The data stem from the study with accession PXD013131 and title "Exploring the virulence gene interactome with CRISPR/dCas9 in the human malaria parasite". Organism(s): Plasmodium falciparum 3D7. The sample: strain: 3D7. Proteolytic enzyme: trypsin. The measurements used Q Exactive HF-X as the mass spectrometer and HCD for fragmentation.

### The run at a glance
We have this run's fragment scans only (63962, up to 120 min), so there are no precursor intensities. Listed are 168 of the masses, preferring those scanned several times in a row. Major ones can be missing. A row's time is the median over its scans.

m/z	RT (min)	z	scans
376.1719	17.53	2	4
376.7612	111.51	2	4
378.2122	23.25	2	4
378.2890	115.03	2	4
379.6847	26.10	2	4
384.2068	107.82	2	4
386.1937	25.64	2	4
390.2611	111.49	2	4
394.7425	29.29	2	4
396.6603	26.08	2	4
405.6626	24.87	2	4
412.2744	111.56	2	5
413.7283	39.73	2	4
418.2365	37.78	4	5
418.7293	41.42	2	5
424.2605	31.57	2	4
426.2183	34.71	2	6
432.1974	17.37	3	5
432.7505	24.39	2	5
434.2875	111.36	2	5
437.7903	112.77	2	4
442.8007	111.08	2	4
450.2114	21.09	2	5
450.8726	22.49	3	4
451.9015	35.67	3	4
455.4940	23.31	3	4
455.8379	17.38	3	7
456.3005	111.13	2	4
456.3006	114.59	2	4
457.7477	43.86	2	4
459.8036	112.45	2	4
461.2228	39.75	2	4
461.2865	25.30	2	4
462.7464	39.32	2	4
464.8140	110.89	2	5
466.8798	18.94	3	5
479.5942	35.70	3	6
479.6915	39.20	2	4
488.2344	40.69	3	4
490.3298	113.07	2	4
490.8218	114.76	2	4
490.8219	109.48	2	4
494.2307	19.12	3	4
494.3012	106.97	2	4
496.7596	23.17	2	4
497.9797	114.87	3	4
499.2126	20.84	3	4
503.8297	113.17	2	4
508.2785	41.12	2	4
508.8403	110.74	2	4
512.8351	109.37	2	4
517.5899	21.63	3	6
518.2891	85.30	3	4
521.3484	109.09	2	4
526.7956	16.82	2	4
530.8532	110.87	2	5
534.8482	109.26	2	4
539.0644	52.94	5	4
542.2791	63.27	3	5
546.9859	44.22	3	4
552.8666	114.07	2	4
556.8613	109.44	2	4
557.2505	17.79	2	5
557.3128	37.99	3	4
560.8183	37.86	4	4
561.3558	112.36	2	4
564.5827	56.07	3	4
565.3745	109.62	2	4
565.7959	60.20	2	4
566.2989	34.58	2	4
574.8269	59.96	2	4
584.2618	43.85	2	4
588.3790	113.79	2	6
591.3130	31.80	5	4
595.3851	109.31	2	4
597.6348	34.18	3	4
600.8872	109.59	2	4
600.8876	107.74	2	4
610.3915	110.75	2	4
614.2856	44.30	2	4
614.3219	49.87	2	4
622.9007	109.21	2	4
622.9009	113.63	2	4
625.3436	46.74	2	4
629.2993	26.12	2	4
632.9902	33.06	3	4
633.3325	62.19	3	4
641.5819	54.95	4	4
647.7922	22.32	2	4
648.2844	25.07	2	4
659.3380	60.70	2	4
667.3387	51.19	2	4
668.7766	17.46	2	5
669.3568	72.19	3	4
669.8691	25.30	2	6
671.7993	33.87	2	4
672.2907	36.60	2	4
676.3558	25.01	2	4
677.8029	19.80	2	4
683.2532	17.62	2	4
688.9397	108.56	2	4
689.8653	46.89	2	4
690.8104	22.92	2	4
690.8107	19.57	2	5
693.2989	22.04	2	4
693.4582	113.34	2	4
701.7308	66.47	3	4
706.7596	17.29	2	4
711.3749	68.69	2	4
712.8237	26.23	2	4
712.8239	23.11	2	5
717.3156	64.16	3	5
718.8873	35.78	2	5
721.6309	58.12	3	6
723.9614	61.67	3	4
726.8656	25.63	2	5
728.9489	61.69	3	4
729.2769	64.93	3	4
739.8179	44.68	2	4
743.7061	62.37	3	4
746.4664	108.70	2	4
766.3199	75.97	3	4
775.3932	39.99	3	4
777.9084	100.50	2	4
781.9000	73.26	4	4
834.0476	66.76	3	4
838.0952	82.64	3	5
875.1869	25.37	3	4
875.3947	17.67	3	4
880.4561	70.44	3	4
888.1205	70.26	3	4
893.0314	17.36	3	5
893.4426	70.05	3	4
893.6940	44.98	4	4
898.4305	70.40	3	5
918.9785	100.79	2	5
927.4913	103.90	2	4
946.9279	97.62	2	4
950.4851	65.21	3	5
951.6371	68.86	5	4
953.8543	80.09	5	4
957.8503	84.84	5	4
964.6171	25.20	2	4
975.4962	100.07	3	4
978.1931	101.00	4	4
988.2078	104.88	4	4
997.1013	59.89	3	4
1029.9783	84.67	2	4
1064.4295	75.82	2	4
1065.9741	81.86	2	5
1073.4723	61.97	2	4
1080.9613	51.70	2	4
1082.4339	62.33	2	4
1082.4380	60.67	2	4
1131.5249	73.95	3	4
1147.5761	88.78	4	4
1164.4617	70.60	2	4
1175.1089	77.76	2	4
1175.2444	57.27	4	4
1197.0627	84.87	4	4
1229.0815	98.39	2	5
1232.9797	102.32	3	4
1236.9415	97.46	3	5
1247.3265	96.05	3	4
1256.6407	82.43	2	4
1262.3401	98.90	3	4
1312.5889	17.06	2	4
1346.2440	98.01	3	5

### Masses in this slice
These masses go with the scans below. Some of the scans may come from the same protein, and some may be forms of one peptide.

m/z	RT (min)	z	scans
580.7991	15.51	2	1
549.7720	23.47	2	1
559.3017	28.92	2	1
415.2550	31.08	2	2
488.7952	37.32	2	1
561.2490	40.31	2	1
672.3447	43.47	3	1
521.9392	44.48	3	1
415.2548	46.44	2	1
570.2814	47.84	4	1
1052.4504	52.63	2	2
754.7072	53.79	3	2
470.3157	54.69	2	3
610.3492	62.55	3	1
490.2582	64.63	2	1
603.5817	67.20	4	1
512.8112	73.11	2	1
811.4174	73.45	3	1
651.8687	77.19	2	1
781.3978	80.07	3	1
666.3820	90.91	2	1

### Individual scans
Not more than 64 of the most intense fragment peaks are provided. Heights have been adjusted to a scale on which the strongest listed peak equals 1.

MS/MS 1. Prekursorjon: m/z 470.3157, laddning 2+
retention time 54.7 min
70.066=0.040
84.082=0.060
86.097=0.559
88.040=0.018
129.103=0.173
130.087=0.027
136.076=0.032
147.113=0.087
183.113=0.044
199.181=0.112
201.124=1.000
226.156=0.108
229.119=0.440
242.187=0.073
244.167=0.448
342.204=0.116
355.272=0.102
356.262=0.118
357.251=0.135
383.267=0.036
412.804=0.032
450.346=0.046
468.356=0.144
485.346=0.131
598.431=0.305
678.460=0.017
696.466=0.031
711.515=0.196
Candidates:
- IDIKIIPK | medium, 75%
Peak assignments:
70.066: immonium P
84.082: immonium K-NH3
86.097: immonium L/I
88.040: immonium D
129.103: y1-H2O
130.087: y1-NH3
147.113: y1
201.124: a2
226.156: y2-H2O
229.119: b2
242.187: internal IK
244.167: y2
342.204: b3
355.272: internal IKI
356.262: y6++
357.251: y3
468.356: internal IKII
598.431: y5
678.460: b6-H2O
696.466: b6
711.515: y6

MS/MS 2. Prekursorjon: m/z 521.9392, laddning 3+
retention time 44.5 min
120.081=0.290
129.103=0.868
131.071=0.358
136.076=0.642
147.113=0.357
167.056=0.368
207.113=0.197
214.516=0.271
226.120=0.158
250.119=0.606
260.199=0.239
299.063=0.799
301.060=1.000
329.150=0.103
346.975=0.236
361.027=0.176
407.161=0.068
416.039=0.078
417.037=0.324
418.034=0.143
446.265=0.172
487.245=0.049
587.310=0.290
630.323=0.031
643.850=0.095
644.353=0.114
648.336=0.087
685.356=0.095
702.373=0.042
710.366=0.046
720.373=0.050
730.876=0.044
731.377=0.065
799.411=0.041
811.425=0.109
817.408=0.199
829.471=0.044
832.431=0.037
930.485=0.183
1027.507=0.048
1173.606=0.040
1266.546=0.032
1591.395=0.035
Candidates:
- NYIDKLDQQGELK | high, 99%
Peak assignments:
129.103: y1-H2O
136.076: immonium Y
147.113: y1
250.119: a2
260.199: y2
446.265: y4
587.310: y10++
643.850: y11++
644.353: y11++ 13C
685.356: y6-NH3
702.373: y6
817.408: y7
930.485: y8
1173.606: y10

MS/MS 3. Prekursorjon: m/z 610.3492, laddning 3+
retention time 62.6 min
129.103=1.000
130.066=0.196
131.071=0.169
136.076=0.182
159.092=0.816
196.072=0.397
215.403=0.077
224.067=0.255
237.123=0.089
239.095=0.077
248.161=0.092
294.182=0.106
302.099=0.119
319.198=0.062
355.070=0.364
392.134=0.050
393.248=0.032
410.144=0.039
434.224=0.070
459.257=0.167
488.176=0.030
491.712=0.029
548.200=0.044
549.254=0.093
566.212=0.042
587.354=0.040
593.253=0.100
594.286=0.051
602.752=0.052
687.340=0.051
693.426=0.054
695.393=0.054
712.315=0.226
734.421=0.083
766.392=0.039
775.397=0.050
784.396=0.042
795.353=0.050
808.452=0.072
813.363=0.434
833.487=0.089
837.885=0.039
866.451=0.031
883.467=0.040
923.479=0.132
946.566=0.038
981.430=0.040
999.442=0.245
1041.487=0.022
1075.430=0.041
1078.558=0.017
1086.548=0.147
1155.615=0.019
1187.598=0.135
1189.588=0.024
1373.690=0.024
Candidates:
- (ac)-MLKNPGTVLVFKPNTK | fairly high, 90%
Peak assignments:
129.103: y1-H2O
248.161: y2
294.182: y5++
459.257: y4
587.354: y5
734.421: y6
766.392: b7-H2O
784.396: b7
833.487: y7
866.451: b8-NH3
883.467: b8
946.566: y8

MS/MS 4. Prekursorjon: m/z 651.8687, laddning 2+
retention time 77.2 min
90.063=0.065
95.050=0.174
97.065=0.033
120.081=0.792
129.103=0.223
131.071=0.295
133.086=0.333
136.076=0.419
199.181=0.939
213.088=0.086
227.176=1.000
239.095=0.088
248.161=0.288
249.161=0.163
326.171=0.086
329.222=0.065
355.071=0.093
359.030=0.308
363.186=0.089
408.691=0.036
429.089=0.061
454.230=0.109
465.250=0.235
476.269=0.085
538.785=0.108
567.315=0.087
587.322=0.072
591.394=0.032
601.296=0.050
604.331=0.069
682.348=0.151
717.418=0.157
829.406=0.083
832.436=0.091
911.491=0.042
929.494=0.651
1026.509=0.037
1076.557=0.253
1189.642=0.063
Candidates:
- ILFPDIQIDTK | high, 99%
Peak assignments:
120.081: immonium F
129.103: y1-H2O
199.181: a2
213.088: internal PD
227.176: b2
248.161: y2
326.171: internal PDI
363.186: y3
454.230: internal PDIQ
465.250: y8++
476.269: y4
538.785: y9++
567.315: internal PDIQI
604.331: y5
717.418: y6
832.436: y7
911.491: y8-H2O
929.494: y8
1076.557: y9
1189.642: y10

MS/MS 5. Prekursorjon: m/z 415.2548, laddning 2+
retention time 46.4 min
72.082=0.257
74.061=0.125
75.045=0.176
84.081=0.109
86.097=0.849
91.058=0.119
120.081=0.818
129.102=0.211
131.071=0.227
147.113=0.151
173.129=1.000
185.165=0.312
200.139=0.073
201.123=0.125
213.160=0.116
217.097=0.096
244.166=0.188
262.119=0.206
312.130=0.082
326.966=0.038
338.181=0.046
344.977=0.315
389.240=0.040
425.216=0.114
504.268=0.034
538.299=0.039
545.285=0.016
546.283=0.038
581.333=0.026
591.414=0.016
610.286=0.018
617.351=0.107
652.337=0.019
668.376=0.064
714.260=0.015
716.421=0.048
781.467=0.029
Candidates:
- IVLDIEK | high, 98%
Peak assignments:
72.082: immonium V
84.081: immonium K-NH3
86.097: immonium L/I
129.102: y1-H2O
147.113: y1
185.165: a2
213.160: b2
389.240: y3
504.268: y4
617.351: y5
716.421: y6

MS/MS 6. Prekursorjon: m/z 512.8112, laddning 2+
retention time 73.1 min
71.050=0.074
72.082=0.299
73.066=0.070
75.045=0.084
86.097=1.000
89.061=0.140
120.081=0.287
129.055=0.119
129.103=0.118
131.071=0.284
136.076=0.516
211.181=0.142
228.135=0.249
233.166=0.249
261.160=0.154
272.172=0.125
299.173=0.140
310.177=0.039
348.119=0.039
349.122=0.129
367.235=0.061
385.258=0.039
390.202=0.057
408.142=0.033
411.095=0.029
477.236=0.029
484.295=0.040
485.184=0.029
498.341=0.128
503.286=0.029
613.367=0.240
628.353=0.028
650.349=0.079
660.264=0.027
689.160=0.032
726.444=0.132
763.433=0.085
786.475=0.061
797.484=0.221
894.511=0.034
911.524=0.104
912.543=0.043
Candidates:
- INALDLIPR | high, 99%
Peak assignments:
86.097: immonium L/I
228.135: b2
272.172: y2
299.173: b3
385.258: y3
498.341: y4
613.367: y5
726.444: y6
797.484: y7
894.511: y8-NH3
911.524: y8

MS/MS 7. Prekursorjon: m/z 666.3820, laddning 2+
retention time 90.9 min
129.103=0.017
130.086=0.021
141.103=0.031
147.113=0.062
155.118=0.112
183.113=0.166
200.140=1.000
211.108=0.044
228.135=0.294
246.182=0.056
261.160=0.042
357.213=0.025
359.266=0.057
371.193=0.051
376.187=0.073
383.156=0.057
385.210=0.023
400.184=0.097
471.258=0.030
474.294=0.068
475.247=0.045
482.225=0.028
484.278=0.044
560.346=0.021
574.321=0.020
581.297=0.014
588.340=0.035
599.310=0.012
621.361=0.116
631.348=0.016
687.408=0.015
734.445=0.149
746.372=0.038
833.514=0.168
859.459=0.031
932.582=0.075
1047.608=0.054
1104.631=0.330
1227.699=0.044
Candidates:
- NLGDVVLFDIVK | high, 99%
Peak assignments:
129.103: y1-H2O
130.086: y1-NH3
147.113: y1
200.140: a2
211.108: b2-NH3
228.135: b2
246.182: y2
261.160: internal LF
359.266: y3
371.193: internal GDVV
376.187: internal LFD
383.156: b4-NH3
385.210: internal LGDV
400.184: b4
474.294: y4
482.225: b5-NH3
581.297: b6-NH3
621.361: y5
734.445: y6
833.514: y7
932.582: y8
1047.608: y9
1104.631: y10

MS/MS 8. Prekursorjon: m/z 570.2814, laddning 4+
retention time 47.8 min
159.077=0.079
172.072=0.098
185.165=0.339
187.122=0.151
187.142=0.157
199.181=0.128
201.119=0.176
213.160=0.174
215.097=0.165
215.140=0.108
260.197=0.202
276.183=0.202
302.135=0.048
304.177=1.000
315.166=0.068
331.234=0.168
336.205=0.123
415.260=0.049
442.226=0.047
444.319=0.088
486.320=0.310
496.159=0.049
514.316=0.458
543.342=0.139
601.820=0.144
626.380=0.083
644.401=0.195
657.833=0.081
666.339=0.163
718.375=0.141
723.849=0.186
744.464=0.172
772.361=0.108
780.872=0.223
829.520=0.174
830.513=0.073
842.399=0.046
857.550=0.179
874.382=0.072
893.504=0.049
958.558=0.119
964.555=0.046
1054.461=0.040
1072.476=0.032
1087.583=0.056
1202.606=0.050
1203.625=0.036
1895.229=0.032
Candidates:
- RFPLGM(ox)NDEDEEGKEALAIK | high, 99%
Peak assignments:
201.119: b3++
260.197: y2
276.183: a2
304.177: b2
315.166: internal EGK
331.234: y3
415.260: y8++
444.319: y4
486.320: a4
514.316: b4
601.820: y11++
626.380: y6-H2O
644.401: y6
657.833: y12-NH3++
666.339: y12++
718.375: b6
723.849: y13++
772.361: y14-NH3++
780.872: y14++
829.520: y8
874.382: y16-NH3++
958.558: y9
1087.583: y10

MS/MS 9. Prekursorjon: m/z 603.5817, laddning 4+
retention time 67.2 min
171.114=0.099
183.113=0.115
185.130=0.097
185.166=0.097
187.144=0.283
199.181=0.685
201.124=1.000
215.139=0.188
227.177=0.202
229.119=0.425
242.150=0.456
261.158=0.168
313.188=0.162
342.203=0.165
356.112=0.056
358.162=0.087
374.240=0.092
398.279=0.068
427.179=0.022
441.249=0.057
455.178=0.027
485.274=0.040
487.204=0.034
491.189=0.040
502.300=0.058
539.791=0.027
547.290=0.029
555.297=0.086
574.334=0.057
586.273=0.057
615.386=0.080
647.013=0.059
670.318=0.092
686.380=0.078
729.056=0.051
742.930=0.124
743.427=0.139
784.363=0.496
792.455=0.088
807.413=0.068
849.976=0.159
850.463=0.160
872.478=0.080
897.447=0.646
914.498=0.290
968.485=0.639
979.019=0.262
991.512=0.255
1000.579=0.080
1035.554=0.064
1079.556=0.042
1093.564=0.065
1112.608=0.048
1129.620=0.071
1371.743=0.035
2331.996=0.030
Candidates:
- ILDLEEDVLNKEKEQLQLNK | high, 99%
Peak assignments:
199.181: a2
227.177: b2
261.158: y2
342.203: b3
358.162: internal DLE
374.240: y3
485.274: y4-NH3
487.204: internal DLEE
502.300: y4
615.386: y5
686.380: y11++
729.056: y18+++
742.930: y12++
743.427: y6
792.455: y13++
849.976: y14++
872.478: y7
914.498: y15++
979.019: y16++
1000.579: y8
1035.554: y17++
1112.608: y9-NH3
1129.620: y9
1371.743: y11

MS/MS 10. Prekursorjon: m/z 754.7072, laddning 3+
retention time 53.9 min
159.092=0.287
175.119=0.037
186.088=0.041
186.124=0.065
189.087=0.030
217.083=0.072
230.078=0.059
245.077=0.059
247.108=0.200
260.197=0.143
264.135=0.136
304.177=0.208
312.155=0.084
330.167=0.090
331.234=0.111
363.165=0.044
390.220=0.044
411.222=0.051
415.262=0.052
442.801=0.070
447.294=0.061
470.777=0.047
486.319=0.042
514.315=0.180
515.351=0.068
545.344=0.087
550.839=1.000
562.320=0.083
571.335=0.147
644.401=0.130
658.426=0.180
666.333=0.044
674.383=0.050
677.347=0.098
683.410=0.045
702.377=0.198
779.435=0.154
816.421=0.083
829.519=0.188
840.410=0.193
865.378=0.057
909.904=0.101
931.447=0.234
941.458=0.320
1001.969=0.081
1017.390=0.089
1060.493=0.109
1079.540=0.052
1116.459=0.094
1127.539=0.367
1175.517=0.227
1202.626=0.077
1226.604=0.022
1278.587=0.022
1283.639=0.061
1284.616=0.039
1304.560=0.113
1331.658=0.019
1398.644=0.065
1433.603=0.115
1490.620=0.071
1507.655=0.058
Relative to scan 8, this peptide measures about 16.00 Da lighter. Recurring here: that scan's b2, b4, y2, y3, y6, y8, y8++ and y12++. Moved by the same mass: scan 8's b6 to 702.377.
Candidates:
- RFPLGMNDEDEEGKEALAIK | high, 99%
Peak assignments:
260.197: y2
304.177: b2
331.234: y3
415.262: y8++
470.777: y9-H2O++
486.319: a4
514.315: b4
515.351: y5
571.335: b5
644.401: y6
666.333: y12++
674.383: a6
702.377: b6
816.421: b7
829.519: y8
865.378: b15-H2O++
909.904: b16++
931.447: b8
1001.969: b18++
1060.493: b9
1175.517: b10
1202.626: y11
1304.560: b11
1331.658: y12
1433.603: b12
1490.620: b13

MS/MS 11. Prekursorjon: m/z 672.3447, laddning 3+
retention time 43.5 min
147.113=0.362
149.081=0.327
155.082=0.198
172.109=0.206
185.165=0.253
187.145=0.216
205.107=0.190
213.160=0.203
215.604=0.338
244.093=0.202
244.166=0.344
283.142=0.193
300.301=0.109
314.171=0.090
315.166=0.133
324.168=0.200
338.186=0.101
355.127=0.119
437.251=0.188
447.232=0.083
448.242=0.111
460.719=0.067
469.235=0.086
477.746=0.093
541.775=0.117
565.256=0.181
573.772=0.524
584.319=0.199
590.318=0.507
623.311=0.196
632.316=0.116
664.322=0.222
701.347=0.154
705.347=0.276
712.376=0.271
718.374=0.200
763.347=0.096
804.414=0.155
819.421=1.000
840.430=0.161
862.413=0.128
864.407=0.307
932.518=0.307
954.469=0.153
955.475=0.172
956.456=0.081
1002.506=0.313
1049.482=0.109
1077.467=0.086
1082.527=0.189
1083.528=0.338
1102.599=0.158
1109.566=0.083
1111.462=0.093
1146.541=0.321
Candidates:
- VSHLFQQNEITQSNIEK | high, 99%
Peak assignments:
147.113: y1
315.166: internal SNI
324.168: b3
437.251: b4
469.235: b8-NH3++
477.746: b8++
584.319: b5
590.318: y5
701.347: y6-NH3
712.376: b6
718.374: y6
819.421: y7
840.430: b7
932.518: y8
954.469: b8
955.475: b8 13C
1083.528: b9

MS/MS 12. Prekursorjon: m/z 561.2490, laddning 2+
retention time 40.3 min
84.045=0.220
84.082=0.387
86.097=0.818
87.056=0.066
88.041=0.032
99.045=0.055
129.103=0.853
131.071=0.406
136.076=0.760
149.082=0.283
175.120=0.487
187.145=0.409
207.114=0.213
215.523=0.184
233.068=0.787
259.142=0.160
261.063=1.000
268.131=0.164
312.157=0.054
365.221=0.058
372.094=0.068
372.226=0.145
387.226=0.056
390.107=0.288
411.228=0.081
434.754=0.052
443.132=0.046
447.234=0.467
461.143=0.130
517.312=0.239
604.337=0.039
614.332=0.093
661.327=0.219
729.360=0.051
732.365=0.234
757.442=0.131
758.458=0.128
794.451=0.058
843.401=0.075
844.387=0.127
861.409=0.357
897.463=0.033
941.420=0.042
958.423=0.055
Candidates:
- YNDDLYYR | high, 99%
Peak assignments:
86.097: immonium L/I
87.056: immonium N
88.041: immonium D
136.076: immonium Y
175.120: y1
614.332: y4
729.360: y5
844.387: y6
958.423: y7

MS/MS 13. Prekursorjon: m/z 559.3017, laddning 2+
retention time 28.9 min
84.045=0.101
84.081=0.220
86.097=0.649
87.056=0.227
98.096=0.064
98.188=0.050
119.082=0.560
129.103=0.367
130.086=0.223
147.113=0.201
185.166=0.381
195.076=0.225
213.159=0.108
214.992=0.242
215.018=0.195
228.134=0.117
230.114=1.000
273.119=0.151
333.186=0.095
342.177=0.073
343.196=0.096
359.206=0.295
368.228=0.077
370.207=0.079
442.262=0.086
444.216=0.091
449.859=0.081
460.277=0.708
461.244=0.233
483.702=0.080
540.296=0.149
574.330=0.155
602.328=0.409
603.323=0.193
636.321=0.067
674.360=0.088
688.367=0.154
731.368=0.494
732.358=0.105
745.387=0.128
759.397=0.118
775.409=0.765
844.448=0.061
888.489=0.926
Candidates:
- TQLSNIQASR | high, 99%
Peak assignments:
84.045: immonium Q-NH3
86.097: immonium L/I
87.056: immonium N
230.114: b2
333.186: y3
343.196: b3
444.216: y4-NH3
461.244: y4
574.330: y5
688.367: y6
775.409: y7
888.489: y8

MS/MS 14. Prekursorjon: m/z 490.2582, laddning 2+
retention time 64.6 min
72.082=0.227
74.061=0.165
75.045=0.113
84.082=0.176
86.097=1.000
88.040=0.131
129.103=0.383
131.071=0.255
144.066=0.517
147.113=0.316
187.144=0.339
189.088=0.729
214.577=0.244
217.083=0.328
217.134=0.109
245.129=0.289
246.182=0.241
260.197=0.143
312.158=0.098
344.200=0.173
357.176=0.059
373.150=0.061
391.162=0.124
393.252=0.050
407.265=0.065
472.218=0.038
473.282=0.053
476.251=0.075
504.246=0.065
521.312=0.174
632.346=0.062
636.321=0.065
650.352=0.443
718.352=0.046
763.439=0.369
Candidates:
- DTLENFLK | high, 99%
Peak assignments:
74.061: immonium T
84.082: immonium K-NH3
86.097: immonium L/I
88.040: a1
129.103: y1-H2O
147.113: y1
189.088: a2
217.083: b2
260.197: y2
312.158: b3-H2O
357.176: internal LEN
373.150: internal ENF-H2O
391.162: internal ENF
407.265: y3
504.246: internal LENF
521.312: y4
632.346: y5-H2O
650.352: y5
763.439: y6

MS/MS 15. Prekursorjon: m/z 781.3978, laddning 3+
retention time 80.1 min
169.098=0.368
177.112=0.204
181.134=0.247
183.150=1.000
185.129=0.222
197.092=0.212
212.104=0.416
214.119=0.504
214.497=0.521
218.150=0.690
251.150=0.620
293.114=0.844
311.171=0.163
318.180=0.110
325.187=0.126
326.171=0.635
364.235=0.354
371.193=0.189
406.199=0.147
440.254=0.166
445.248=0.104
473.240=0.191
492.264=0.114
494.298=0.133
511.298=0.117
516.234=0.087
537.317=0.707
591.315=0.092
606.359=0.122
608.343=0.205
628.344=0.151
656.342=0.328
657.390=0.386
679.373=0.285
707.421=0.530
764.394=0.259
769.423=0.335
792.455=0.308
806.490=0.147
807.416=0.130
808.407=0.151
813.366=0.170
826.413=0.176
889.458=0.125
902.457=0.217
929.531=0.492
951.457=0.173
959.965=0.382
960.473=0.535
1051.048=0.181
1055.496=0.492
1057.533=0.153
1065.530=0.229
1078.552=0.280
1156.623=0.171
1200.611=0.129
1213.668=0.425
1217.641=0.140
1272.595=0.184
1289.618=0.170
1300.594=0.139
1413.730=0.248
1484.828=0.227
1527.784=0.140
Candidates:
- VNPIDFENAEGNLHLANSLFK | high, 99%
Peak assignments:
197.092: b2-NH3
214.119: b2
311.171: b3
325.187: internal NPI
326.171: internal PID
364.235: internal LHL
473.240: internal PIDF
494.298: y4
591.315: y5-NH3
608.343: y5
679.373: y6
764.394: y14++
792.455: y7
902.457: y16++
929.531: y8
951.457: y17-NH3++
959.965: y17++
960.473: y17++ 13C
1213.668: y11
1300.594: b12
1413.730: y13
1527.784: y14

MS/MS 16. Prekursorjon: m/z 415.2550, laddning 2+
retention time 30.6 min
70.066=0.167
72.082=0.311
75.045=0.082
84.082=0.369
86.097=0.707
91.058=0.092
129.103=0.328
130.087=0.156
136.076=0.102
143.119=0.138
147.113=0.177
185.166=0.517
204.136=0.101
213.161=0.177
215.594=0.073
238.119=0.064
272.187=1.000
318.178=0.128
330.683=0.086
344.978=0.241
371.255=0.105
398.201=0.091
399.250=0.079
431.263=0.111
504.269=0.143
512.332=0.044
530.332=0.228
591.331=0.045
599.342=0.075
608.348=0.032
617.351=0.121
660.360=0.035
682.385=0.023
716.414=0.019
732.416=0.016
Same precursor as scan 5, but 16 min earlier. Recurring here: that scan's b2, y1, y4 and y5.
Candidates:
- IVLDIEK | medium, 65%
- IVEEVLK | very low, 25%
Different peptides fit this precursor.
Peak assignments, assuming the first:
72.082: immonium V
84.082: immonium K-NH3
86.097: immonium L/I
129.103: y1-H2O
130.087: y1-NH3
147.113: y1
185.166: a2
213.161: b2
504.269: y4
599.342: y5-H2O
617.351: y5

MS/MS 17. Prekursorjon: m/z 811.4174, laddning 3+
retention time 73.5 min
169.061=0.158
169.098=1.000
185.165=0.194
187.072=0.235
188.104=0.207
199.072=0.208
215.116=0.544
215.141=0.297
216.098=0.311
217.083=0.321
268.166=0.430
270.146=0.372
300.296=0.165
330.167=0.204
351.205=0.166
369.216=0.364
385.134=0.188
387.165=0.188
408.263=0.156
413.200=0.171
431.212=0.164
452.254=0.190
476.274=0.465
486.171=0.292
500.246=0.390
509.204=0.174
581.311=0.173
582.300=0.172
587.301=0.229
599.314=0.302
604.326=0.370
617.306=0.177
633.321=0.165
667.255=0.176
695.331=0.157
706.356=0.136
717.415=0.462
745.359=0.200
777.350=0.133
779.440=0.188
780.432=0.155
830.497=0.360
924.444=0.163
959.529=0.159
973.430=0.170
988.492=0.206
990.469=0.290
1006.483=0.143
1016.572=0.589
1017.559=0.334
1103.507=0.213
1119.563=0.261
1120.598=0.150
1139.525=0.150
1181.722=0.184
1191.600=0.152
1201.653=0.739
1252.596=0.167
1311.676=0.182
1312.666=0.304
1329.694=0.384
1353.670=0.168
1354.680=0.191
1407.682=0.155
Candidates:
- NTGNIVYNNIQGQGELLQSIEK | high, 99%
Peak assignments:
169.061: internal GE-H2O
187.072: internal GE
188.104: a2
199.072: b2-NH3
216.098: b2
330.167: internal SIE
387.165: b4
476.274: y4
500.246: b5
581.311: b6-H2O
582.300: b6-NH3
587.301: y5-NH3
599.314: b6
604.326: y5
717.415: y6
745.359: b7-NH3
830.497: y7
959.529: y8
973.430: b9-NH3
990.469: b9
1016.572: y9
1201.653: y11
1311.676: y12-H2O
1312.666: y12-NH3
1329.694: y12

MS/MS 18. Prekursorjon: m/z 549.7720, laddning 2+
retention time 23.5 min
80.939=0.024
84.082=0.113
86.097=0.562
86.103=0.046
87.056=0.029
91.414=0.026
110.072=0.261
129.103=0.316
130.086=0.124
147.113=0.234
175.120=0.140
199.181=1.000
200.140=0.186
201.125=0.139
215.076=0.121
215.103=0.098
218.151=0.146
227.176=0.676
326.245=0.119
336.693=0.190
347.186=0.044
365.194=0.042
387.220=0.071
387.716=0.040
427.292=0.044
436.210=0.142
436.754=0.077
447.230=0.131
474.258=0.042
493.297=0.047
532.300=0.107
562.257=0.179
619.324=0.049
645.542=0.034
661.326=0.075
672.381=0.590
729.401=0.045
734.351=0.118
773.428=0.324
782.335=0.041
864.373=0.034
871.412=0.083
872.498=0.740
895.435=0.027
Candidates:
- NLHDGMNVAK | high, 99%
Peak assignments:
84.082: immonium K-NH3
86.097: immonium L/I
87.056: a1
110.072: immonium H
129.103: y1-H2O
130.086: y1-NH3
147.113: y1
200.140: a2
201.125: y2-NH3
218.151: y2
347.186: b3-H2O
365.194: b3
436.210: y8++
619.324: y6
734.351: y7
864.373: b8-NH3
871.412: y8

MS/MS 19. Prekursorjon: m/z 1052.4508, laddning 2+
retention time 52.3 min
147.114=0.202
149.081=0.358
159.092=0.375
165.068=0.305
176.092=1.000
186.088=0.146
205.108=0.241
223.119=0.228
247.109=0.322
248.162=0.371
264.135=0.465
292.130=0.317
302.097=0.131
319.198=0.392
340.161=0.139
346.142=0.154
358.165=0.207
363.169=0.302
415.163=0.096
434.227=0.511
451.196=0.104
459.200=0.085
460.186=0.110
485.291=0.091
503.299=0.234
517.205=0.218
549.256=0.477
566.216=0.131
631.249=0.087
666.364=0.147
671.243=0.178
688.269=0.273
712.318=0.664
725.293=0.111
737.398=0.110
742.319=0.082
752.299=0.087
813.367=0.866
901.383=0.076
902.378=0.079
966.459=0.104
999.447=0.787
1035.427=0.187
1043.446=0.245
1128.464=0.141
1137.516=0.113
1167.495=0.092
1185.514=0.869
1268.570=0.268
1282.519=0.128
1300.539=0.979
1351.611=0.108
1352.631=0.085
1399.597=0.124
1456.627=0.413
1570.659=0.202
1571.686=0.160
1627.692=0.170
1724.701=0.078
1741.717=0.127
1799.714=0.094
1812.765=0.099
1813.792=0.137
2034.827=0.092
Candidates:
- QYANGNGVDGEWTYDDATK | medium, 75%
Peak assignments:
147.114: y1
159.092: immonium W
186.088: internal AN
248.162: y2
264.135: a2
292.130: b2
302.097: internal DGE
319.198: y3
346.142: b3-NH3
363.169: b3
434.227: y4
451.196: internal WTY
459.200: b4-H2O
460.186: b4-NH3
517.205: b5-NH3
549.256: y5
631.249: b6-NH3
688.269: b7-NH3
712.318: y6
813.367: y7
901.383: b9-H2O
902.378: b9-NH3
999.447: y8
1043.446: prec-H2O++
1167.495: y10-H2O
1185.514: y10
1282.519: y11-H2O
1300.539: y11
1399.597: y12
1456.627: y13
1570.659: y14
1627.692: y15
1724.701: y16-NH3
1812.765: y17

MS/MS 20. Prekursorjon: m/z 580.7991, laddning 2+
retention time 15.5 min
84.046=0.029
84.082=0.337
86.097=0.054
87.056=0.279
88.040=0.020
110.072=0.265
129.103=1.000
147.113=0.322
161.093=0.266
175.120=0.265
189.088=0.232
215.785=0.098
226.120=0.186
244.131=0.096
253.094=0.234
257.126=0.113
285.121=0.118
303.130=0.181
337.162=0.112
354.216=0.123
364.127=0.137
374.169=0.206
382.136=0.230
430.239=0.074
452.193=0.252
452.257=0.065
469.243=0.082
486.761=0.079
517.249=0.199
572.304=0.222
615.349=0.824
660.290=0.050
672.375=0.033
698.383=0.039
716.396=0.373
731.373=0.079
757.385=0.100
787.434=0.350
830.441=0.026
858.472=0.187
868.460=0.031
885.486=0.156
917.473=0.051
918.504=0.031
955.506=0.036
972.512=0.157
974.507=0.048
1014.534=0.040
Candidates:
- STNAATPGAKDK | high, 99%
Peak assignments:
84.082: immonium K-NH3
87.056: immonium N
88.040: immonium D
129.103: y1-H2O
147.113: y1
161.093: a2
189.088: b2
226.120: internal PGA
244.131: y2-H2O
257.126: internal NAA
285.121: b3-H2O
303.130: b3
354.216: internal PGAK
374.169: b4
469.243: internal PGAKD
486.761: y10++
615.349: y6
698.383: y7-H2O
716.396: y7
787.434: y8
858.472: y9
972.512: y10

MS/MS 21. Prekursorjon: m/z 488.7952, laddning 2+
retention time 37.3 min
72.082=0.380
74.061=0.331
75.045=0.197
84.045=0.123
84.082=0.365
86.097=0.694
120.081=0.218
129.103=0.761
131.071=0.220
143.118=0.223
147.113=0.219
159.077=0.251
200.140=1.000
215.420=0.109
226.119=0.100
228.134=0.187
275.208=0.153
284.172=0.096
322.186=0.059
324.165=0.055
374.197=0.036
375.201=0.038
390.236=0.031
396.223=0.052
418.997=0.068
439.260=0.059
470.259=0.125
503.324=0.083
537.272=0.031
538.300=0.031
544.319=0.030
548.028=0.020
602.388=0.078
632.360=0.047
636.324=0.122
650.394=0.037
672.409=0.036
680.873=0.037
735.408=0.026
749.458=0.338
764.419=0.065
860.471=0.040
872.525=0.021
Candidates:
- NIFVLDKK | high, 99%
Peak assignments:
72.082: immonium V
84.082: immonium K-NH3
86.097: immonium L/I
120.081: immonium F
129.103: y1-H2O
147.113: y1
200.140: a2
228.134: b2
275.208: y2
375.201: b3
390.236: y3
503.324: y4
602.388: y5
749.458: y6

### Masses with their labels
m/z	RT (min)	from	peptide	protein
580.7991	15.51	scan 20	STNAATPGAKDK	Knob-associated histidine-rich protein (Q9TY99)
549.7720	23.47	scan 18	NLHDGMNVAK	T-complex protein 1 subunit gamma (Q8I5C4)
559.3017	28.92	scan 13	TQLSNIQASR	T-complex protein 1 subunit gamma (Q8I5C4)
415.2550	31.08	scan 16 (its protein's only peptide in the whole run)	IVLDIEK (uncertain)	peptidylprolyl isomerase (Q8I402), if the peptide is right (rests on one peptide)
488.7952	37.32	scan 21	NIFVLDKK	Armadillo-domain containing rhoptry protein (C0H4A5)
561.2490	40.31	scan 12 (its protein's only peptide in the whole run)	YNDDLYYR	DNA methyltransferase 1-associated protein 1, putative (C6KTC1) (rests on one peptide)
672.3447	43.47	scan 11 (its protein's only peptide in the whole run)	VSHLFQQNEITQSNIEK	Ribosome assembly protein 4, putative (Q8IHQ8) (rests on one peptide)
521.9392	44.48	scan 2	NYIDKLDQQGELK	Rhoptry-associated leucine zipper-like protein 1 (Q8IBN1)
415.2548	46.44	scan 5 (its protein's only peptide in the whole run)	IVLDIEK	peptidylprolyl isomerase (Q8I402) (rests on one peptide)
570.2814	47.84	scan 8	RFPLGM(ox)NDEDEEGKEALAIK	Knob-associated histidine-rich protein (Q9TY99)
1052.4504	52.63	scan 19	QYANGNGVDGEWTYDDATK (uncertain)	-
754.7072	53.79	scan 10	RFPLGMNDEDEEGKEALAIK	Knob-associated histidine-rich protein (Q9TY99)
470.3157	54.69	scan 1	IDIKIIPK (uncertain)	-
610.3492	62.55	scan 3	(ac)-MLKNPGTVLVFKPNTK	T-complex protein 1 subunit gamma (Q8I5C4)
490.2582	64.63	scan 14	DTLENFLK	CCAAT-box DNA binding protein subunit B (C6KT20)
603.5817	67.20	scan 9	ILDLEEDVLNKEKEQLQLNK	Rhoptry-associated leucine zipper-like protein 1 (Q8IBN1)
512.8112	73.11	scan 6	INALDLIPR	Aconitate hydratase (Q8IDR8)
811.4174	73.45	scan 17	NTGNIVYNNIQGQGELLQSIEK	Rhoptry-associated leucine zipper-like protein 1 (Q8IBN1)
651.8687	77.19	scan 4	ILFPDIQIDTK	PFE0570w
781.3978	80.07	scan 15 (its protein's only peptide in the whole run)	VNPIDFENAEGNLHLANSLFK	Adenylosuccinate lyase (Q7KWJ4) (rests on one peptide)
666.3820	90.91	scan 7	NLGDVVLFDIVK	L-lactate dehydrogenase (Q76NM3)

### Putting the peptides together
- Scans 2, 9 and 17: 3 peptides of Rhoptry-associated leucine zipper-like protein 1 (PF3D7_0722200, Q8IBN1). These scans cover residues 367-379, 517-536 and 588-609 of its 749 residues.
- Scans 3, 13 and 18: 3 peptides of T-complex protein 1 subunit gamma (PF3D7_1229500, Q8I5C4). These scans cover residues 1-16, 23-32 and 392-401 of its 542 residues.
- Scans 8, 10 and 20: 2 peptides of Knob-associated histidine-rich protein (PF3D7_0202000, Q9TY99). These scans cover residues 212-231 and 501-512 of its 654 residues.